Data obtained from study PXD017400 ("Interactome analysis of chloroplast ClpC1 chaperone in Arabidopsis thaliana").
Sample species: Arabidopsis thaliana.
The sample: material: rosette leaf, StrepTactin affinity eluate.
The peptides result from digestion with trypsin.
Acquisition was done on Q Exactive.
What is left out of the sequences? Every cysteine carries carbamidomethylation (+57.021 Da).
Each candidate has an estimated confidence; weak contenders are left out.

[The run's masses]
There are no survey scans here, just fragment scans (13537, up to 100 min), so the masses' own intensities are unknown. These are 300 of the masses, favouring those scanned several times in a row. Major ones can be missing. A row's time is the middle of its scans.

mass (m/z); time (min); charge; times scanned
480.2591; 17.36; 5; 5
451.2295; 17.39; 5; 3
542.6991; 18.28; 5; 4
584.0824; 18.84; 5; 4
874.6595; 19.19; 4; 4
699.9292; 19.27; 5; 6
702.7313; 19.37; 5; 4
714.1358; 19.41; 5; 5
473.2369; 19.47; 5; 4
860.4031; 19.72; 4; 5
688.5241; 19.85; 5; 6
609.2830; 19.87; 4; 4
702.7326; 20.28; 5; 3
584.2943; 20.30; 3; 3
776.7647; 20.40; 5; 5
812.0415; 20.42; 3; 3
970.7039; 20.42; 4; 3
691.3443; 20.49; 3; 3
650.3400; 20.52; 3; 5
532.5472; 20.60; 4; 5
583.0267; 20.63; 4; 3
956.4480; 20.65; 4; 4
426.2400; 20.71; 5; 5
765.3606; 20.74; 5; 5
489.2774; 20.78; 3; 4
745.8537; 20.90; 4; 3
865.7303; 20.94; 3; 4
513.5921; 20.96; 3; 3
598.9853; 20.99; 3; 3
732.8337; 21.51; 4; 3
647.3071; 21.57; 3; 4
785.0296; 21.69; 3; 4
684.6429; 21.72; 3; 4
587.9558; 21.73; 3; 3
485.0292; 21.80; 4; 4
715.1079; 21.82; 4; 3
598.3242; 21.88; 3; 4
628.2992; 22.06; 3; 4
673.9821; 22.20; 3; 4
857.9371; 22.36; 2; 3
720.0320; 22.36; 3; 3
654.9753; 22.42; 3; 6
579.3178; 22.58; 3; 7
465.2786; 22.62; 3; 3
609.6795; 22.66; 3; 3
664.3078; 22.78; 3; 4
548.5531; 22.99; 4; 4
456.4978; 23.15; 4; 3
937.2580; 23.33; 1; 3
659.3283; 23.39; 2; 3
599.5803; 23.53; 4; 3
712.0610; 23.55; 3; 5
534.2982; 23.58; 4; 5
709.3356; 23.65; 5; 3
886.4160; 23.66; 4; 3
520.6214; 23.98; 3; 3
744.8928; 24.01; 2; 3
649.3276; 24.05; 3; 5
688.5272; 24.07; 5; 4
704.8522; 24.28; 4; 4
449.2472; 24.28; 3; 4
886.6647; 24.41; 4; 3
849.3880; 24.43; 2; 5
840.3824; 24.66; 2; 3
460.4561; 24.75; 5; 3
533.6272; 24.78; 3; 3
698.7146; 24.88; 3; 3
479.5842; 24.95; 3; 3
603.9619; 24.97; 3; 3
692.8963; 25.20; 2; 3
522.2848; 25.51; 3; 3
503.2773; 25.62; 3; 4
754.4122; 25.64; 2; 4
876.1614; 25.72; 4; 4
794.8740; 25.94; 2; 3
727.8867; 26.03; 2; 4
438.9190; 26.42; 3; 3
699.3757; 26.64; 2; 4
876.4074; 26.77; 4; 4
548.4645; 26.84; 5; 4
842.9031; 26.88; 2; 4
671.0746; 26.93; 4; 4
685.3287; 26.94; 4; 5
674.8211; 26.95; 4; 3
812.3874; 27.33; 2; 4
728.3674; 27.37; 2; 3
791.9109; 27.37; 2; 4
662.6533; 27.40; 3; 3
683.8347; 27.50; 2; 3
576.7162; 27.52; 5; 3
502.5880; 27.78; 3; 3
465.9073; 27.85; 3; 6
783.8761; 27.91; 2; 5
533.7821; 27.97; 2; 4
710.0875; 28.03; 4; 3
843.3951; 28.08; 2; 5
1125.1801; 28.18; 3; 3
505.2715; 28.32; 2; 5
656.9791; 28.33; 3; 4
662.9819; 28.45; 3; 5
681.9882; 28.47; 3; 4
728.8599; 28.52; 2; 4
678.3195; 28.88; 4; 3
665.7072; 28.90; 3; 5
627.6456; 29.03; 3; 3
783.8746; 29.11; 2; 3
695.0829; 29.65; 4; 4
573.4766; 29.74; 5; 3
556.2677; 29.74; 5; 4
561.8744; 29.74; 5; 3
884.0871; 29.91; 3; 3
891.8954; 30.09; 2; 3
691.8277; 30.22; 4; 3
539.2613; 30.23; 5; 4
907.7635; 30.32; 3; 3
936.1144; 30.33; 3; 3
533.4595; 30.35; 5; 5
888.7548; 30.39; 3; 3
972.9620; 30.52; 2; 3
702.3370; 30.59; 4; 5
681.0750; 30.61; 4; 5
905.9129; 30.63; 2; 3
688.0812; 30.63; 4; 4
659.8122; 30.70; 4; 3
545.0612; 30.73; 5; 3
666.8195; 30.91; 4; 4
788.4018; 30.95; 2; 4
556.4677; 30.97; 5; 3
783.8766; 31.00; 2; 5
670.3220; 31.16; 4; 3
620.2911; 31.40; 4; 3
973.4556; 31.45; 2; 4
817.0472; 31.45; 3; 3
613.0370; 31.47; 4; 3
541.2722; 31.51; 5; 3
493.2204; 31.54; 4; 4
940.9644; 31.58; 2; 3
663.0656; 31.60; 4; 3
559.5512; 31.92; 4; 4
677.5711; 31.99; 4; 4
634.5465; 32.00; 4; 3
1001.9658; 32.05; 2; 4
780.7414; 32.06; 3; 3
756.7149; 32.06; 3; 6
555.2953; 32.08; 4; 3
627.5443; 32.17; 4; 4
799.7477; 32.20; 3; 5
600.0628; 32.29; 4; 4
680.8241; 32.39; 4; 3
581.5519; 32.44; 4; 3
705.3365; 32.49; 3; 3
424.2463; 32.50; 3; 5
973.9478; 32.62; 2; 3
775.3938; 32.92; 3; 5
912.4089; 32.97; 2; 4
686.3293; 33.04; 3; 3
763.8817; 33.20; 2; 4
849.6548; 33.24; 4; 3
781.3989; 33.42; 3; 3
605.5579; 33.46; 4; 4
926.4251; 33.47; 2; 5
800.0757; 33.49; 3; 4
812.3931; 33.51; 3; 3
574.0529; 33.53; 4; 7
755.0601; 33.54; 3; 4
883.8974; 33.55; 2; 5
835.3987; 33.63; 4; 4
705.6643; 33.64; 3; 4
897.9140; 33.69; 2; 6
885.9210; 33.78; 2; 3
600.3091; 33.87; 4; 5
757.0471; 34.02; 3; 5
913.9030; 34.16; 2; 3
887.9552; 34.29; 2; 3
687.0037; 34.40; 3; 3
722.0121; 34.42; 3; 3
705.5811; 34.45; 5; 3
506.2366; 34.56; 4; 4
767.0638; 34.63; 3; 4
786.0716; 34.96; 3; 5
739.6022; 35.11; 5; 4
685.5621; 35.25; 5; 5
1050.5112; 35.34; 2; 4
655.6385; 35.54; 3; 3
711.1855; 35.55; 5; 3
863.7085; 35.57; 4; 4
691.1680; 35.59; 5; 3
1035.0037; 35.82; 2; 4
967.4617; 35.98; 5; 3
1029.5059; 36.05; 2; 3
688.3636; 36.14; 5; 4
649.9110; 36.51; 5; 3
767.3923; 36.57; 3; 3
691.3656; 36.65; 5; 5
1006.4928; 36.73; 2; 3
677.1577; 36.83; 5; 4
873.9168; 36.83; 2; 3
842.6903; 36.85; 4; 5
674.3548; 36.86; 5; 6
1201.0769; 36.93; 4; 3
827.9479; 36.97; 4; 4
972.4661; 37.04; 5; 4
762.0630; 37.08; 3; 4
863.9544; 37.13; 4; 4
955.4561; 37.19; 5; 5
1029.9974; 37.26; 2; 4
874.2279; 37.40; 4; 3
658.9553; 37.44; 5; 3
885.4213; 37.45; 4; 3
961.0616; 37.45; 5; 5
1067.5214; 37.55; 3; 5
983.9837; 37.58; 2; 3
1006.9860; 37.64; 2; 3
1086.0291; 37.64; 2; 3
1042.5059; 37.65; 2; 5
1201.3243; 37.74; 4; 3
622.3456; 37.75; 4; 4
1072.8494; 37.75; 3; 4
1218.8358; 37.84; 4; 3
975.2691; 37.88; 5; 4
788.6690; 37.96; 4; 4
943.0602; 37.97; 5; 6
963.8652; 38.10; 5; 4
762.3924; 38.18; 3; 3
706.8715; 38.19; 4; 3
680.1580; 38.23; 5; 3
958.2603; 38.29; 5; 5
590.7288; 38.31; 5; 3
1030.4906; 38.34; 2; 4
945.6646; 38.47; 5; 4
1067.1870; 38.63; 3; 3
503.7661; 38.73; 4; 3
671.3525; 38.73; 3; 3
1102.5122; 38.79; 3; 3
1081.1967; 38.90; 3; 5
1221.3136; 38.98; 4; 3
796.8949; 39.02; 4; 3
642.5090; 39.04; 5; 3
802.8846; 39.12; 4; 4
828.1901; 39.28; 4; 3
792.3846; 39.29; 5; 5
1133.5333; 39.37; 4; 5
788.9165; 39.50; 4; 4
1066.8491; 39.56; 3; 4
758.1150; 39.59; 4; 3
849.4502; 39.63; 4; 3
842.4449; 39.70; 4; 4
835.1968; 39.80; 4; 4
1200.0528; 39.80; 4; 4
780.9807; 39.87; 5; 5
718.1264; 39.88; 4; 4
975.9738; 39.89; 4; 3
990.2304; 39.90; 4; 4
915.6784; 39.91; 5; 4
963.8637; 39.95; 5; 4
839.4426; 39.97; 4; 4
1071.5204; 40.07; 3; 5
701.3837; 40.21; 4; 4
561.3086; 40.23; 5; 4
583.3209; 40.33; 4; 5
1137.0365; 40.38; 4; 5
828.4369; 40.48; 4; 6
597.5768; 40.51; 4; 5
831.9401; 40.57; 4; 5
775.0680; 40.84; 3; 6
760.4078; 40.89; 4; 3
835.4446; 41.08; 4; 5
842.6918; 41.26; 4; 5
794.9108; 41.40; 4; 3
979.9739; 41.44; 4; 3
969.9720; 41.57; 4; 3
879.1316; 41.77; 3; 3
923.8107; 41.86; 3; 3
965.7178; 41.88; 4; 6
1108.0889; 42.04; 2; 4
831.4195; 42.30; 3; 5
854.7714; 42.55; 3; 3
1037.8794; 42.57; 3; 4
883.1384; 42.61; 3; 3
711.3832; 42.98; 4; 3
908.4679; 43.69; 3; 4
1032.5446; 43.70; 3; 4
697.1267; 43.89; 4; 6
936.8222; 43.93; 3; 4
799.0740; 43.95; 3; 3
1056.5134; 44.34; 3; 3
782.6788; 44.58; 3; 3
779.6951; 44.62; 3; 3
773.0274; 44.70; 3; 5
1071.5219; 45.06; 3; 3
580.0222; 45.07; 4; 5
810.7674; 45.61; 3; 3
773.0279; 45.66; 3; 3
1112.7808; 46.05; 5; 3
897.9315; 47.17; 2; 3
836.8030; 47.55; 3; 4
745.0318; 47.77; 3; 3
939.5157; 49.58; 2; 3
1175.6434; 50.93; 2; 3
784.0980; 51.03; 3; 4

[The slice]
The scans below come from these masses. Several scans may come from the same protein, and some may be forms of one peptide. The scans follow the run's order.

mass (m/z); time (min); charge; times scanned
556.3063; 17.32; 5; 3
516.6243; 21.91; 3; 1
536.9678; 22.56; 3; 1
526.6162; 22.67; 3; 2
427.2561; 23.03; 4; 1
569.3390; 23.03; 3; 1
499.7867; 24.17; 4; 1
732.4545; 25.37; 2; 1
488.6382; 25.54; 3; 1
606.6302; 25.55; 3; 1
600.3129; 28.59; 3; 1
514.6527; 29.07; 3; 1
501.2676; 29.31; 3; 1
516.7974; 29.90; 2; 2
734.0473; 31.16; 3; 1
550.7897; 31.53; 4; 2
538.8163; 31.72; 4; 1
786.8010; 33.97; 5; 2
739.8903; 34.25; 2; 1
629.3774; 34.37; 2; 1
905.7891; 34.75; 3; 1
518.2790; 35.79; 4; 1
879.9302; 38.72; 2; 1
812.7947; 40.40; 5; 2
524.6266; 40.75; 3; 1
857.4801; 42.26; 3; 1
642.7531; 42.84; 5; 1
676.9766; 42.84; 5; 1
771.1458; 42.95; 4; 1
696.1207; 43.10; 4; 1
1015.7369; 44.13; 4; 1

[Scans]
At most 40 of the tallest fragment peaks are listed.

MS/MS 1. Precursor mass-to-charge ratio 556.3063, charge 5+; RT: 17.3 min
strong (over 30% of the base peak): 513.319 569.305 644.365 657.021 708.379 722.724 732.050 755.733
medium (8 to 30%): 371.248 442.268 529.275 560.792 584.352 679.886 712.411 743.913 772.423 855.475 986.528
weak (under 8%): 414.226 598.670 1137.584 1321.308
Peptide candidates:
1. RKEDTPKPGQPGQAPRPAGPGAAAAPRV (0.90)
Protein: Small ribosomal subunit protein eS26y (RPS26A, P49206)
Assignments:
513.319	y5
584.352	y6
712.411	y8
644.365	y14^2
679.886	y15^2
743.913	y16^2
772.423	y17^2
529.275	b4
855.475	b7
1137.584	b10
569.305	b10^2
657.021	b19^3
708.379	b21^3
732.050	b22^3
755.733	b23^3
560.792	b10-NH3^2

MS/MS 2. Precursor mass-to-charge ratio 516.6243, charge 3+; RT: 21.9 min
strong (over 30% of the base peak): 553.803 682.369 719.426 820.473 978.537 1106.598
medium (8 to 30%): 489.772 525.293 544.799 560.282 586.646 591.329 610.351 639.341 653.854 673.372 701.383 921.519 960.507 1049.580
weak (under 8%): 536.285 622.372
Peptide candidates:
1. ALGSIGAGTTPGRVYK (0.99)
Protein: Large ribosomal subunit protein uL3c (RPL3A, Q9SKX4)
Assignments:
622.372	y5
719.426	y6
820.473	y7
921.519	y8
978.537	y9
489.772	y9^2
1049.580	y10
525.293	y10^2
1106.598	y11
553.803	y11^2
610.351	y12^2
653.854	y13^2
682.369	y14^2
701.383	b15^2
544.799	y11-H2O^2
673.372	y14-H2O^2

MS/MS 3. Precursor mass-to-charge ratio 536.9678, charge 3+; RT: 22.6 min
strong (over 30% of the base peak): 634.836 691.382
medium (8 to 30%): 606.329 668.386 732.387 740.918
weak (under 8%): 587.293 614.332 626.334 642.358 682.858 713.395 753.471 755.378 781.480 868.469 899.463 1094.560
Peptide candidates:
1. GAVIGGVRGEAGALPER (0.90)
Protein: Zinc finger CCCH domain-containing protein 34 (At3g06410, Q9SQU4)
Assignments:
642.358	y6
713.395	y7
899.463	y9
606.329	y12^2
634.836	y13^2
691.382	y14^2
740.918	y15^2

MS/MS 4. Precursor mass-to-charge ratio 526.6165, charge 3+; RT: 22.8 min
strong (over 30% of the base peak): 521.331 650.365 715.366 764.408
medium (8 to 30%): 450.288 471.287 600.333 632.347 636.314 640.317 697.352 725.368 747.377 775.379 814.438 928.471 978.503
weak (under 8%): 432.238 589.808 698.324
Peptide candidates:
1. KGLTAEDVNEAFRK (0.99)
Protein: Glyceraldehyde-3-phosphate dehydrogenase GAPB, chloroplastic (GAPB, P25857)
Assignments:
450.288	y3
650.365	y5
764.408	y6
432.238	y7^2
978.503	y8
640.317	y11^2
725.368	y13^2
471.287	b5
600.333	b6
715.366	b7
814.438	b8
928.471	b9
632.347	y5-H2O
747.377	y6-NH3
697.352	b7-H2O
698.324	b7-NH3

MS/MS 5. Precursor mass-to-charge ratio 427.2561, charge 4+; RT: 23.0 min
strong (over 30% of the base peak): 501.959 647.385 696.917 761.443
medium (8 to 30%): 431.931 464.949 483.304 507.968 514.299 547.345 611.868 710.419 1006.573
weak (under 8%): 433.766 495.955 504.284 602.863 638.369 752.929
Peptide candidates:
1. AIEVAEKVRPVPEIR (0.99)
Protein: Large ribosomal subunit protein bL19cz (At4g17560, Q8W463)
Assignments:
514.299	y4
710.419	y6
433.766	y7^2
483.304	y8^2
547.345	y9^2
611.868	y10^2
647.385	y11^2
431.931	y11^3
696.917	y12^2
464.949	y12^3
761.443	y13^2
507.968	y13^3
602.863	y10-H2O^2
752.929	y13-NH3^2

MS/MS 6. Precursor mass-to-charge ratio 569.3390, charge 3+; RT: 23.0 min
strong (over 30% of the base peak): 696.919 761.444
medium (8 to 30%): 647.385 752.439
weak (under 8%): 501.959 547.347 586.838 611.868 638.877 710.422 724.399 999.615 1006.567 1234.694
Same neutral mass as scan 5, at another charge and at about the same time. The peaks in common include that scan's y6, y9^2, y10^2, y11^2, y12^2 and y13^2.
Peptide candidates:
1. AIEVAEKVRPVPEIR (0.90)
Protein: Large ribosomal subunit protein bL19cz (At4g17560, Q8W463)
Assignments:
710.422	y6
547.347	y9^2
611.868	y10^2
647.385	y11^2
696.919	y12^2
761.444	y13^2
638.877	y11-NH3^2
752.439	y13-H2O^2
724.399	b7-NH3

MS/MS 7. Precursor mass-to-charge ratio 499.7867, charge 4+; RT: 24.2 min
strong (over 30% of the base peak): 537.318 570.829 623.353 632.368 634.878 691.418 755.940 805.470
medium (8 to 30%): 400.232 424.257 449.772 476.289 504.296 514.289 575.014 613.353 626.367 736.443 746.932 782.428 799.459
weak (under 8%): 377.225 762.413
Peptide candidates:
1. TGDIVEIKLEVPENKRR (0.99)
Protein: Large ribosomal subunit protein bL19cz (At4g17560, Q8W463) (or a close relative)
Assignments:
799.459	y6
400.232	y6^2
449.772	y7^2
514.289	y8^2
570.829	y9^2
634.878	y10^2
691.418	y11^2
755.940	y12^2
504.296	y12^3
805.470	y13^2
537.318	y13^3
575.014	y14^3
613.353	y15^3
632.368	y16^3
782.428	y6-NH3
626.367	y10-NH3^2
746.932	y12-H2O^2

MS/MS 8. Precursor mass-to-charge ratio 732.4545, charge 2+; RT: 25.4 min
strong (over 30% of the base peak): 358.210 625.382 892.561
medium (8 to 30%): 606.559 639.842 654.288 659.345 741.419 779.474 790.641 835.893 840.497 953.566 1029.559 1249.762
Peptide candidates:
1. ITPAKIVGVNIPKN (0.90)
Protein: Large ribosomal subunit protein uL3c (RPL3A, Q9SKX4)
Assignments:
358.210	y3
741.419	y7
840.497	y8
953.566	y9
1249.762	y12
625.382	y12^2

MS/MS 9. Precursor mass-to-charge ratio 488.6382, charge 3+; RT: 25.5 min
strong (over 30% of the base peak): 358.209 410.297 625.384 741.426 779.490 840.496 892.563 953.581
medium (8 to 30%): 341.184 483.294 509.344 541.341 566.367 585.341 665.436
Same neutral mass as scan 8, in a different charge state and at about the same time. The peaks in common include that scan's y3, y7, y8, y9 and y12^2.
Peptide candidates:
1. ITPAKIVGVNIPKN (0.99)
Protein: Large ribosomal subunit protein uL3c (RPL3A, Q9SKX4)
Assignments:
358.209	y3
585.341	y5
741.426	y7
840.496	y8
953.581	y9
541.341	y10^2
625.384	y12^2
341.184	y3-NH3
509.344	int. PAKIV
566.367	int. PAKIVG

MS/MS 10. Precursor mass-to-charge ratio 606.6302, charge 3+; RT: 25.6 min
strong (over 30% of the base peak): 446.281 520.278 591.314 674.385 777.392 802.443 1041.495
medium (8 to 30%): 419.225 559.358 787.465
Peptide candidates:
1. VAVKYYSDDWATNASK (0.90)
Protein: Coatomer subunit zeta-3 (At4g08520, Q8H1F4)
Assignments:
419.225	y4
520.278	y5
591.314	y6
777.392	y7
1041.495	b9

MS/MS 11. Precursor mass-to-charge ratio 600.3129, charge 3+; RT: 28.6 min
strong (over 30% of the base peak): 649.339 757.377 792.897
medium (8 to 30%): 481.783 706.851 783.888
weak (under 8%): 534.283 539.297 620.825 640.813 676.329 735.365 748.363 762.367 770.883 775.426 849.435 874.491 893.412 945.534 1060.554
Peptide candidates:
1. TLATDGYDAVQIGYRR (0.99)
Protein: Large ribosomal subunit protein uL3c (RPL3A, Q9SKX4)
Assignments:
481.783	y8^2
539.297	y9^2
620.825	y10^2
649.339	y11^2
706.851	y12^2
757.377	y13^2
792.897	y14^2
849.435	y15^2
534.283	y4-NH3
775.426	y6-NH3
874.491	y7-NH3
945.534	y8-NH3
1060.554	y9-NH3
748.363	y13-H2O^2
783.888	y14-H2O^2

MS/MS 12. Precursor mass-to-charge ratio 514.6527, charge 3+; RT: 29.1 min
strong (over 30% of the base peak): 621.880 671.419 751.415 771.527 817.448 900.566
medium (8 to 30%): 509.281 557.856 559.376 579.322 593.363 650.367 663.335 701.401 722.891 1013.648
Peptide candidates:
1. SIVGATLEVIQKKR (0.99)
Protein: Large ribosomal subunit protein eL24z (RPL24A, Q42347) (or a close relative)
Assignments:
559.376	y4
771.527	y6
900.566	y7
1013.648	y8
557.856	y9^2
593.363	y10^2
621.880	y11^2
671.419	y12^2

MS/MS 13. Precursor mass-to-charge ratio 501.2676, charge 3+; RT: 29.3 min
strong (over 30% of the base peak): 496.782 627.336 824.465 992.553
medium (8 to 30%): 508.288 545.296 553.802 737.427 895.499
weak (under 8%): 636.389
Peptide candidates:
1. TFFNPASTKVFSR (0.99)
Protein: Thioredoxin superfamily protein (At5g65840, Q8L5Y8)
Assignments:
508.288	y4
636.389	y5
737.427	y6
824.465	y7
895.499	y8
992.553	y9
496.782	y9^2
553.802	y10^2
627.336	y11^2
545.296	y10-NH3^2

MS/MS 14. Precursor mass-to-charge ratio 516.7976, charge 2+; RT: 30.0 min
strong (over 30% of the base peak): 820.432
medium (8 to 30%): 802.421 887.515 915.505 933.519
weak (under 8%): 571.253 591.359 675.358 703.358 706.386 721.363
Peptide candidates:
1. VINDRFGIV (0.99)
Protein: Glyceraldehyde-3-phosphate dehydrogenase GAPC2, cytosolic (GAPC2, Q9FX54) (or a close relative)
Assignments:
591.359	y5
706.386	y6
820.432	y7
933.519	y8
802.421	b7
915.505	b8
887.515	a8

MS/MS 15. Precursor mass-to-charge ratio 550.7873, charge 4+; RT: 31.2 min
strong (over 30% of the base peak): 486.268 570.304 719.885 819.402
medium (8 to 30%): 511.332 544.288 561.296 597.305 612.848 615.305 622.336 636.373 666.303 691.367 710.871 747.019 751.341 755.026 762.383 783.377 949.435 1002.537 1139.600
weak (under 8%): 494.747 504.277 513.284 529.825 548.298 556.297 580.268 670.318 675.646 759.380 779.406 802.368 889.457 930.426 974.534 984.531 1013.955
Peptide candidates:
1. HLQEFRLTNIEGFEPNQK (0.90)
Protein: Large ribosomal subunit protein uL3c (RPL3A, Q9SKX4)
Assignments:
486.268	y4
615.305	y5
762.383	y6
819.402	y7
513.284	b8^2
1139.600	b9
570.304	b9^2
691.367	b11^2
719.885	b12^2
597.305	y5-H2O
802.368	y7-NH3
930.426	y8-H2O
504.277	b8-H2O^2
561.296	b9-H2O^2
710.871	b12-H2O^2

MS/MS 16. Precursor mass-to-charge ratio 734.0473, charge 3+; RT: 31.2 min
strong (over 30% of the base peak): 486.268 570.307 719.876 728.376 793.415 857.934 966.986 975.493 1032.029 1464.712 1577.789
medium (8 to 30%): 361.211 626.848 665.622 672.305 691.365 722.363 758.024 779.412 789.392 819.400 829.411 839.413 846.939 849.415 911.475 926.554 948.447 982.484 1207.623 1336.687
Same neutral mass as scan 15, in a different charge state and at about the same time. Recurring here: that scan's b9^2, b11^2, b12^2, y4 and y7.
Peptide candidates:
1. HLQEFRLTNIEGFEPNQK (0.99)
Protein: Large ribosomal subunit protein uL3c (RPL3A, Q9SKX4)
Assignments:
486.268	y4
819.400	y7
948.447	y8
846.939	y14^2
911.475	y15^2
975.493	y16^2
1032.029	y17^2
570.307	b9^2
626.848	b10^2
691.365	b11^2
719.876	b12^2
793.415	b13^2
857.934	b14^2
966.986	y16-NH3^2
849.415	b14-NH3^2
728.376	precursor-NH3^3

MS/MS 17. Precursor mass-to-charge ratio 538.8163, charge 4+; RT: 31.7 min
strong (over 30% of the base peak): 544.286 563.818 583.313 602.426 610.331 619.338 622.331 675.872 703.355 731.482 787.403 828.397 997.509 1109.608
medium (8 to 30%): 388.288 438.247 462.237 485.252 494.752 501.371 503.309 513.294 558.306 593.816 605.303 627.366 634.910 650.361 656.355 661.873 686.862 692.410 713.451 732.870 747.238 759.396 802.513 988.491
Peptide candidates:
1. (-17.03)-QTIKEFGPPKQIAETLIKK (0.99)
Protein: PsbP-like protein 1, chloroplastic (PPL1, P82538)
Assignments:
388.288	y3
501.371	y4
602.426	y5
731.482	y6
802.513	y7
634.910	y11^2
583.313	b5
787.403	b7
1109.608	b10
619.338	b11^2
675.872	b12^2
713.451	y6-H2O
610.331	b11-H2O^2
462.237	int. KEFG

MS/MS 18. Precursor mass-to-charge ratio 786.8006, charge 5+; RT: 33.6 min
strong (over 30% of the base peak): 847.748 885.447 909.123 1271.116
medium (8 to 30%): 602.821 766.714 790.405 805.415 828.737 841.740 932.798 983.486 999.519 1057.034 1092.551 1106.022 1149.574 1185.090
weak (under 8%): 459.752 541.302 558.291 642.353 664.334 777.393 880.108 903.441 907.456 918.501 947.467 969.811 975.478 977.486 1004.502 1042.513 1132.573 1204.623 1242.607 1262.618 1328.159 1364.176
Peptide candidates: unknown

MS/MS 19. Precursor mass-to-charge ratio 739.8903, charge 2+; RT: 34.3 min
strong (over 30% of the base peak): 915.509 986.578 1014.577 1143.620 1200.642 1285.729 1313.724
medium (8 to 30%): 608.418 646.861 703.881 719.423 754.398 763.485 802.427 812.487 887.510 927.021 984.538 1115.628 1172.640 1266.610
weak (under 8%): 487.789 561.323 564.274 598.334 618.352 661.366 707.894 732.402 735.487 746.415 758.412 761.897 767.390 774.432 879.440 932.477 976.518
Against scan 14, this peptide measures about 446.19 Da heavier. Shared peaks include scan 14's b7 and b8. Moved by the same mass: that scan's y7 to 1266.610 (y11 here).
Peptide candidates:
1. VINDRFGIVEGLM(+15.99) (0.99)
Protein: Glyceraldehyde-3-phosphate dehydrogenase GAPC2, cytosolic (GAPC2, Q9FX54) (or a close relative)
Assignments:
564.274	y5
1266.610	y11
598.334	b5
802.427	b7
915.509	b8
1014.577	b9
1143.620	b10
1200.642	b11
1313.724	b12
774.432	a7
887.510	a8
986.578	a9
1115.628	a10
1172.640	a11
1285.729	a12
707.894	precursor-CH4SO^2

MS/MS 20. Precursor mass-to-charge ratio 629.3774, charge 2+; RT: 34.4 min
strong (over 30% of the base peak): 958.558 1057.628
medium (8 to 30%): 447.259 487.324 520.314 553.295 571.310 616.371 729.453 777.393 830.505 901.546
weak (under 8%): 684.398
Relative to scan 12, the neutral mass is about 284.20 Da lighter. Moved by the same mass: scan 12's y6 to 487.324 (y4 here), y7 to 616.371 (y5 here), y8 to 729.453 (y6 here).
Peptide candidates:
1. SIVGATLEVIQK (0.99)
Protein: Large ribosomal subunit protein eL24z (RPL24A, Q42347) (or a close relative)
Assignments:
487.324	y4
616.371	y5
729.453	y6
830.505	y7
901.546	y8
958.558	y9
1057.628	y10
520.314	y10-H2O^2

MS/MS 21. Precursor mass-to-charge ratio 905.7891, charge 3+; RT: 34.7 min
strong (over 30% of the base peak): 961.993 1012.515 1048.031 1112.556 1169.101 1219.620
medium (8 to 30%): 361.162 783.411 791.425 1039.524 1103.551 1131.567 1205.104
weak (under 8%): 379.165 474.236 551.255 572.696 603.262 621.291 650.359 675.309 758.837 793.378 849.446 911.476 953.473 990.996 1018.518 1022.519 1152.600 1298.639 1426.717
Peptide candidates:
1. NYTIEATPEDRSSVLQQGGTFVFR (0.90)
Protein: Thioredoxin superfamily protein (At5g65840, Q8L5Y8)
Assignments:
783.411	y7
911.476	y8
1039.524	y9
1152.600	y10
791.425	y14^2
961.993	y17^2
1012.515	y18^2
1048.031	y19^2
1112.556	y20^2
1169.101	y21^2
1219.620	y22^2
379.165	b3
621.291	b5
793.378	b7
1022.519	y9-NH3
953.473	y17-NH3^2
1103.551	y20-H2O^2
474.236	b4-H2O
675.309	b6-NH3

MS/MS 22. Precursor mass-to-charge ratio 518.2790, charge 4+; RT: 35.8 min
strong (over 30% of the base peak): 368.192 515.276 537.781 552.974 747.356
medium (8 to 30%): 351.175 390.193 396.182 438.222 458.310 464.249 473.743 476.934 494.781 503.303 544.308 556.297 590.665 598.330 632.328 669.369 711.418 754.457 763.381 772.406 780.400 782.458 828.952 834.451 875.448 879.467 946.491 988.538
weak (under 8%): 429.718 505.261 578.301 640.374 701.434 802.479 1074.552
Peptide candidates:
1. EGNIIDRVVGAAKDEINEK (0.99)
Protein: Thioredoxin H5 (TRX5, Q39241)
Assignments:
390.193	y3
632.328	y5
747.356	y6
875.448	y7
438.222	y7^2
946.491	y8
473.743	y8^2
1074.552	y10
537.781	y10^2
476.934	y13^3
772.406	y14^2
515.276	y14^3
828.952	y15^2
552.974	y15^3
590.665	y16^3
598.330	b12^2
429.718	y7-NH3^2
578.301	y11-H2O^2
396.182	b4-H2O
780.400	b7-H2O
879.467	b8-H2O

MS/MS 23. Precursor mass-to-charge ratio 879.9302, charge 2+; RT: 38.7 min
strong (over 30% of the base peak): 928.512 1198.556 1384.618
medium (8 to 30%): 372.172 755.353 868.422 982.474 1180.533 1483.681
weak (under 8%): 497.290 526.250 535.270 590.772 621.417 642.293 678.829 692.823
Peptide candidates: no peptide assigned

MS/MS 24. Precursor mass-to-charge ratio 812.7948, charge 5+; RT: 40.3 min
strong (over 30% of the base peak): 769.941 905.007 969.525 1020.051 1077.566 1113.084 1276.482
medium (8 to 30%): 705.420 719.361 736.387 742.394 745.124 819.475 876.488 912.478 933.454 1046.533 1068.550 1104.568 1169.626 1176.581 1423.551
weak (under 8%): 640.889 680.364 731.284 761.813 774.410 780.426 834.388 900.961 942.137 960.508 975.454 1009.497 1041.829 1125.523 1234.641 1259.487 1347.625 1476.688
Peptide candidates:
1. AEEGNTEAESEEFVAEIADTEGNVEEVVEAKPTRKPR (0.90)
Protein: Large ribosomal subunit protein bL19cz (At4g17560, Q8W463)
Assignments:
640.889	y11^2
705.420	y12^2
769.941	y13^2
819.475	y14^2
876.488	y15^2
905.007	y16^2
969.525	y17^2
1020.051	y18^2
680.364	y18^3
1077.566	y19^2
1113.084	y20^2
742.394	y20^3
1169.626	y21^2
731.284	b7
1276.482	b12
1423.551	b13
960.508	y17-H2O^2
1068.550	y19-H2O^2
1104.568	y20-NH3^2

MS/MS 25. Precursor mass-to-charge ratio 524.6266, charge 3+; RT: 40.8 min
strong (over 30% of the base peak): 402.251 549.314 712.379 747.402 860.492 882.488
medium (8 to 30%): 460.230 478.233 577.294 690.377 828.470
Peptide candidates:
1. KAYDVLGLYFGLGR (0.99)
Protein: Thioredoxin superfamily protein (At5g65840, Q8L5Y8)
Assignments:
402.251	y4
549.314	y5
712.379	y6
882.488	y8
478.233	b4
577.294	b5
690.377	b6
747.402	b7
860.492	b8

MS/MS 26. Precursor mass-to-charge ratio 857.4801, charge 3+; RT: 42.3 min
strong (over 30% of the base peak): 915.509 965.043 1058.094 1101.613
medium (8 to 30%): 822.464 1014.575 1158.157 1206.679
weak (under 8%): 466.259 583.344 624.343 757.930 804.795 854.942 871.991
Peptide candidates:
1. SAPISSVVSVETLLSSTGLSRPAVGR (0.90)
Protein: Transcription termination factor MTEF1, chloroplastic (MTERF1, Q84X53)
Assignments:
757.930	y15^2
822.464	y16^2
871.991	y17^2
915.509	y18^2
965.043	y19^2
1014.575	y20^2
1058.094	y21^2
1101.613	y22^2
1158.157	y23^2
1206.679	y24^2
624.343	b7-H2O
583.344	int. PISSVV

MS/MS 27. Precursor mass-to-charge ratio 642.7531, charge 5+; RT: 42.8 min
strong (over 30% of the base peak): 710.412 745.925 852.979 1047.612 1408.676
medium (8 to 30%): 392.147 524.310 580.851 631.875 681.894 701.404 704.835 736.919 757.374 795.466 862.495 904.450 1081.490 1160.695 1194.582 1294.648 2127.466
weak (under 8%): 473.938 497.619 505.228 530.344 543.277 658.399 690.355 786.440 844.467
Peptide candidates:
1. LVFDEIFKEGDLVDVAGTTIGKGFQGGIKR (0.90)
Protein: Large ribosomal subunit protein uL3c (RPL3A, Q9SKX4)
Assignments:
530.344	y5
658.399	y6
862.495	y8
1047.612	y10
524.310	y10^2
1160.695	y11
580.851	y11^2
681.894	y13^2
710.412	y14^2
473.938	y14^3
745.925	y15^2
497.619	y15^3
795.466	y16^2
852.979	y17^2
701.404	y14-H2O^2
736.919	y15-H2O^2
844.467	y17-NH3^2
392.147	int. FDE

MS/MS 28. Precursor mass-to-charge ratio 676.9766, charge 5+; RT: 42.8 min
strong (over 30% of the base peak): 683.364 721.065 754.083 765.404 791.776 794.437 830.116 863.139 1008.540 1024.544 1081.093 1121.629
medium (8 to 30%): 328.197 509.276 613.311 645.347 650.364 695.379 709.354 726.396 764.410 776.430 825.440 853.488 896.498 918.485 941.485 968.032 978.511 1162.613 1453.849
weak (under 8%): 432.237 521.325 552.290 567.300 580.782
Compared with scan 4, this peptide measures about 1803.02 Da heavier. Recurring here: that scan's y5, y6, y7^2 and y8.
Peptide candidates:
1. VPTPNVSVVDLVINVEKKGLTAEDVNEAFRK (0.90)
Protein: Glyceraldehyde-3-phosphate dehydrogenase GAPB, chloroplastic (GAPB, P25857)
Assignments:
521.325	y4
650.364	y5
764.410	y6
432.237	y7^2
978.511	y8
645.347	y17^3
1024.544	y18^2
683.364	y18^3
1081.093	y19^2
721.065	y19^3
754.083	y20^3
791.776	y21^3
830.116	y22^3
863.139	y23^3
509.276	b5
695.379	b7
794.437	b8
1008.540	b10
1121.629	b11
580.782	y10-H2O^2
776.430	b8-H2O

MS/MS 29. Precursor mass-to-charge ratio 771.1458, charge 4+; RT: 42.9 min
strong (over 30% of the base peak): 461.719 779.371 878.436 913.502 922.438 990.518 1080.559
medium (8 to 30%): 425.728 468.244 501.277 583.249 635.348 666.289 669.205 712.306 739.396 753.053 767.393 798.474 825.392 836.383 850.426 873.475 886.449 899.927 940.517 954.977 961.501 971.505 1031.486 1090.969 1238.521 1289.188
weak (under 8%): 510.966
Peptide candidates: no peptide assigned

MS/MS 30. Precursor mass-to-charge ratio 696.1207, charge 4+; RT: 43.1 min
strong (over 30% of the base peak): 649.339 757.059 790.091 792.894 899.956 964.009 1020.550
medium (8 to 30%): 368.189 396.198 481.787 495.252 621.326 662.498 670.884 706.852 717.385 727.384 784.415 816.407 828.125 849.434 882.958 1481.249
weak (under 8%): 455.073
Compared with scan 11, the neutral mass is about 982.54 Da heavier. Shared peaks include that scan's y8^2, y11^2, y12^2, y14^2 and y15^2.
Peptide candidates:
1. EGNIVTQIKTLATDGYDAVQIGYRR (0.90)
Protein: Large ribosomal subunit protein uL3c (RPL3A, Q9SKX4)
Assignments:
481.787	y8^2
649.339	y11^2
706.852	y12^2
792.894	y14^2
849.434	y15^2
899.956	y16^2
964.009	y17^2
1020.550	y18^2
790.091	y21^3
495.252	b5-H2O

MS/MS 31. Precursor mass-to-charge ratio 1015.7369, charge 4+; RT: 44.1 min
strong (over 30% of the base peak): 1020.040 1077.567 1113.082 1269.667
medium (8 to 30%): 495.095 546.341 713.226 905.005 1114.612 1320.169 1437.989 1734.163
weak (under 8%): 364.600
The same neutral mass as scan 24, at another charge, but 4 min later. Shared peaks include that scan's y16^2, y18^2, y19^2 and y20^2.
Peptide candidates:
1. AEEGNTEAESEEFVAEIADTEGNVEEVVEAKPTRKPR (0.60)
Protein: Large ribosomal subunit protein bL19cz (At4g17560, Q8W463), if the peptide is right
Assignments:
905.005	y16^2
1020.040	y18^2
1077.567	y19^2
1113.082	y20^2
1269.667	y23^2

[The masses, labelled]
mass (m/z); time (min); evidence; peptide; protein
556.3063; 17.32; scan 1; RKEDTPKPGQPGQAPRPAGPGAAAAPRV; RPS26A
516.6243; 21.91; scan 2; ALGSIGAGTTPGRVYK; RPL3A
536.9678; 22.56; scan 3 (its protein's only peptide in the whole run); GAVIGGVRGEAGALPER; At3g06410 (rests on one peptide)
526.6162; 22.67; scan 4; KGLTAEDVNEAFRK; GAPB
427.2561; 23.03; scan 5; AIEVAEKVRPVPEIR; At4g17560
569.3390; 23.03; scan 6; AIEVAEKVRPVPEIR; At4g17560
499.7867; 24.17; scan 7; TGDIVEIKLEVPENKRR; At4g17560 (or a close relative)
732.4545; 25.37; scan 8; ITPAKIVGVNIPKN; RPL3A
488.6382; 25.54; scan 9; ITPAKIVGVNIPKN; RPL3A
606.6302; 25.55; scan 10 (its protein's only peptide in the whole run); VAVKYYSDDWATNASK; At4g08520 (rests on one peptide)
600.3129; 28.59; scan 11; TLATDGYDAVQIGYRR; RPL3A
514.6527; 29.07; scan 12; SIVGATLEVIQKKR; RPL24A (or a close relative)
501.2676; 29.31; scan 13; TFFNPASTKVFSR; Thioredoxin superfamily protein (Q8L5Y8)
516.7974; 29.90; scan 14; VINDRFGIV; GAPC2 (or a close relative)
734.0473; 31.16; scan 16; HLQEFRLTNIEGFEPNQK; RPL3A
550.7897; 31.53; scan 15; HLQEFRLTNIEGFEPNQK; RPL3A
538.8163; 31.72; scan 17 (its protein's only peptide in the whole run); (-17.03)-QTIKEFGPPKQIAETLIKK; PPL1 (rests on one peptide)
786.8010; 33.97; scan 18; unassigned; -
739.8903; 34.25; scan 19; VINDRFGIVEGLM(+15.99); GAPC2 (or a close relative)
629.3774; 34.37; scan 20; SIVGATLEVIQK; RPL24A (or a close relative)
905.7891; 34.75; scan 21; NYTIEATPEDRSSVLQQGGTFVFR; Thioredoxin superfamily protein (Q8L5Y8)
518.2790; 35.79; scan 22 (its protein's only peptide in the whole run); EGNIIDRVVGAAKDEINEK; TRX5 (rests on one peptide)
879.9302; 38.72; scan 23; unassigned; -
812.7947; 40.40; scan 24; AEEGNTEAESEEFVAEIADTEGNVEEVVEAKPTRKPR; At4g17560
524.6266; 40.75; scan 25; KAYDVLGLYFGLGR; Thioredoxin superfamily protein (Q8L5Y8)
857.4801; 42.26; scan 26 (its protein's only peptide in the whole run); SAPISSVVSVETLLSSTGLSRPAVGR; MTERF1 (rests on one peptide)
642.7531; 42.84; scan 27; LVFDEIFKEGDLVDVAGTTIGKGFQGGIKR; RPL3A
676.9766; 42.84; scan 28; VPTPNVSVVDLVINVEKKGLTAEDVNEAFRK; GAPB
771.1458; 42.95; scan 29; unassigned; -
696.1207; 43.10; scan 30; EGNIVTQIKTLATDGYDAVQIGYRR; RPL3A
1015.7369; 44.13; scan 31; AEEGNTEAESEEFVAEIADTEGNVEEVVEAKPTRKPR (uncertain); At4g17560, if the peptide is right

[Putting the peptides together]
- Scans 2, 8, 9, 11, 15, 16, 27 and 30: 6 peptides of Large ribosomal subunit protein uL3c (RPL3A, Q9SKX4). These scans cover residues 85-109, 133-180, 197-212 and 258-271 of its 271 residues.
- Scans 4 and 28: 2 peptides of Glyceraldehyde-3-phosphate dehydrogenase GAPB, chloroplastic (GAPB, P25857). These scans cover residues 317-347 of its 447 residues.
- Scans 5, 6, 7 and 24: 3 peptides of Large ribosomal subunit protein bL19cz (At4g17560, Q8W463). These scans cover residues 72-108 and 122-153 of its 225 residues. 1 of the peptides could also come from a close relative. Scan 31 may belong here too.
- Scans 12 and 20: 2 peptides of Large ribosomal subunit protein eL24z (RPL24A, Q42347). These scans cover residues 84-97 of its 164 residues. Each could also come from a close relative.
- Scans 13, 21 and 25: 3 peptides of Thioredoxin superfamily protein (At5g65840, Q8L5Y8). These scans cover residues 184-210 and 220-243 of its 275 residues.
- Scans 14 and 19: 2 peptides of Glyceraldehyde-3-phosphate dehydrogenase GAPC2, cytosolic (GAPC2, Q9FX54). These scans cover residues 167-179 of its 338 residues. Each could also come from a close relative.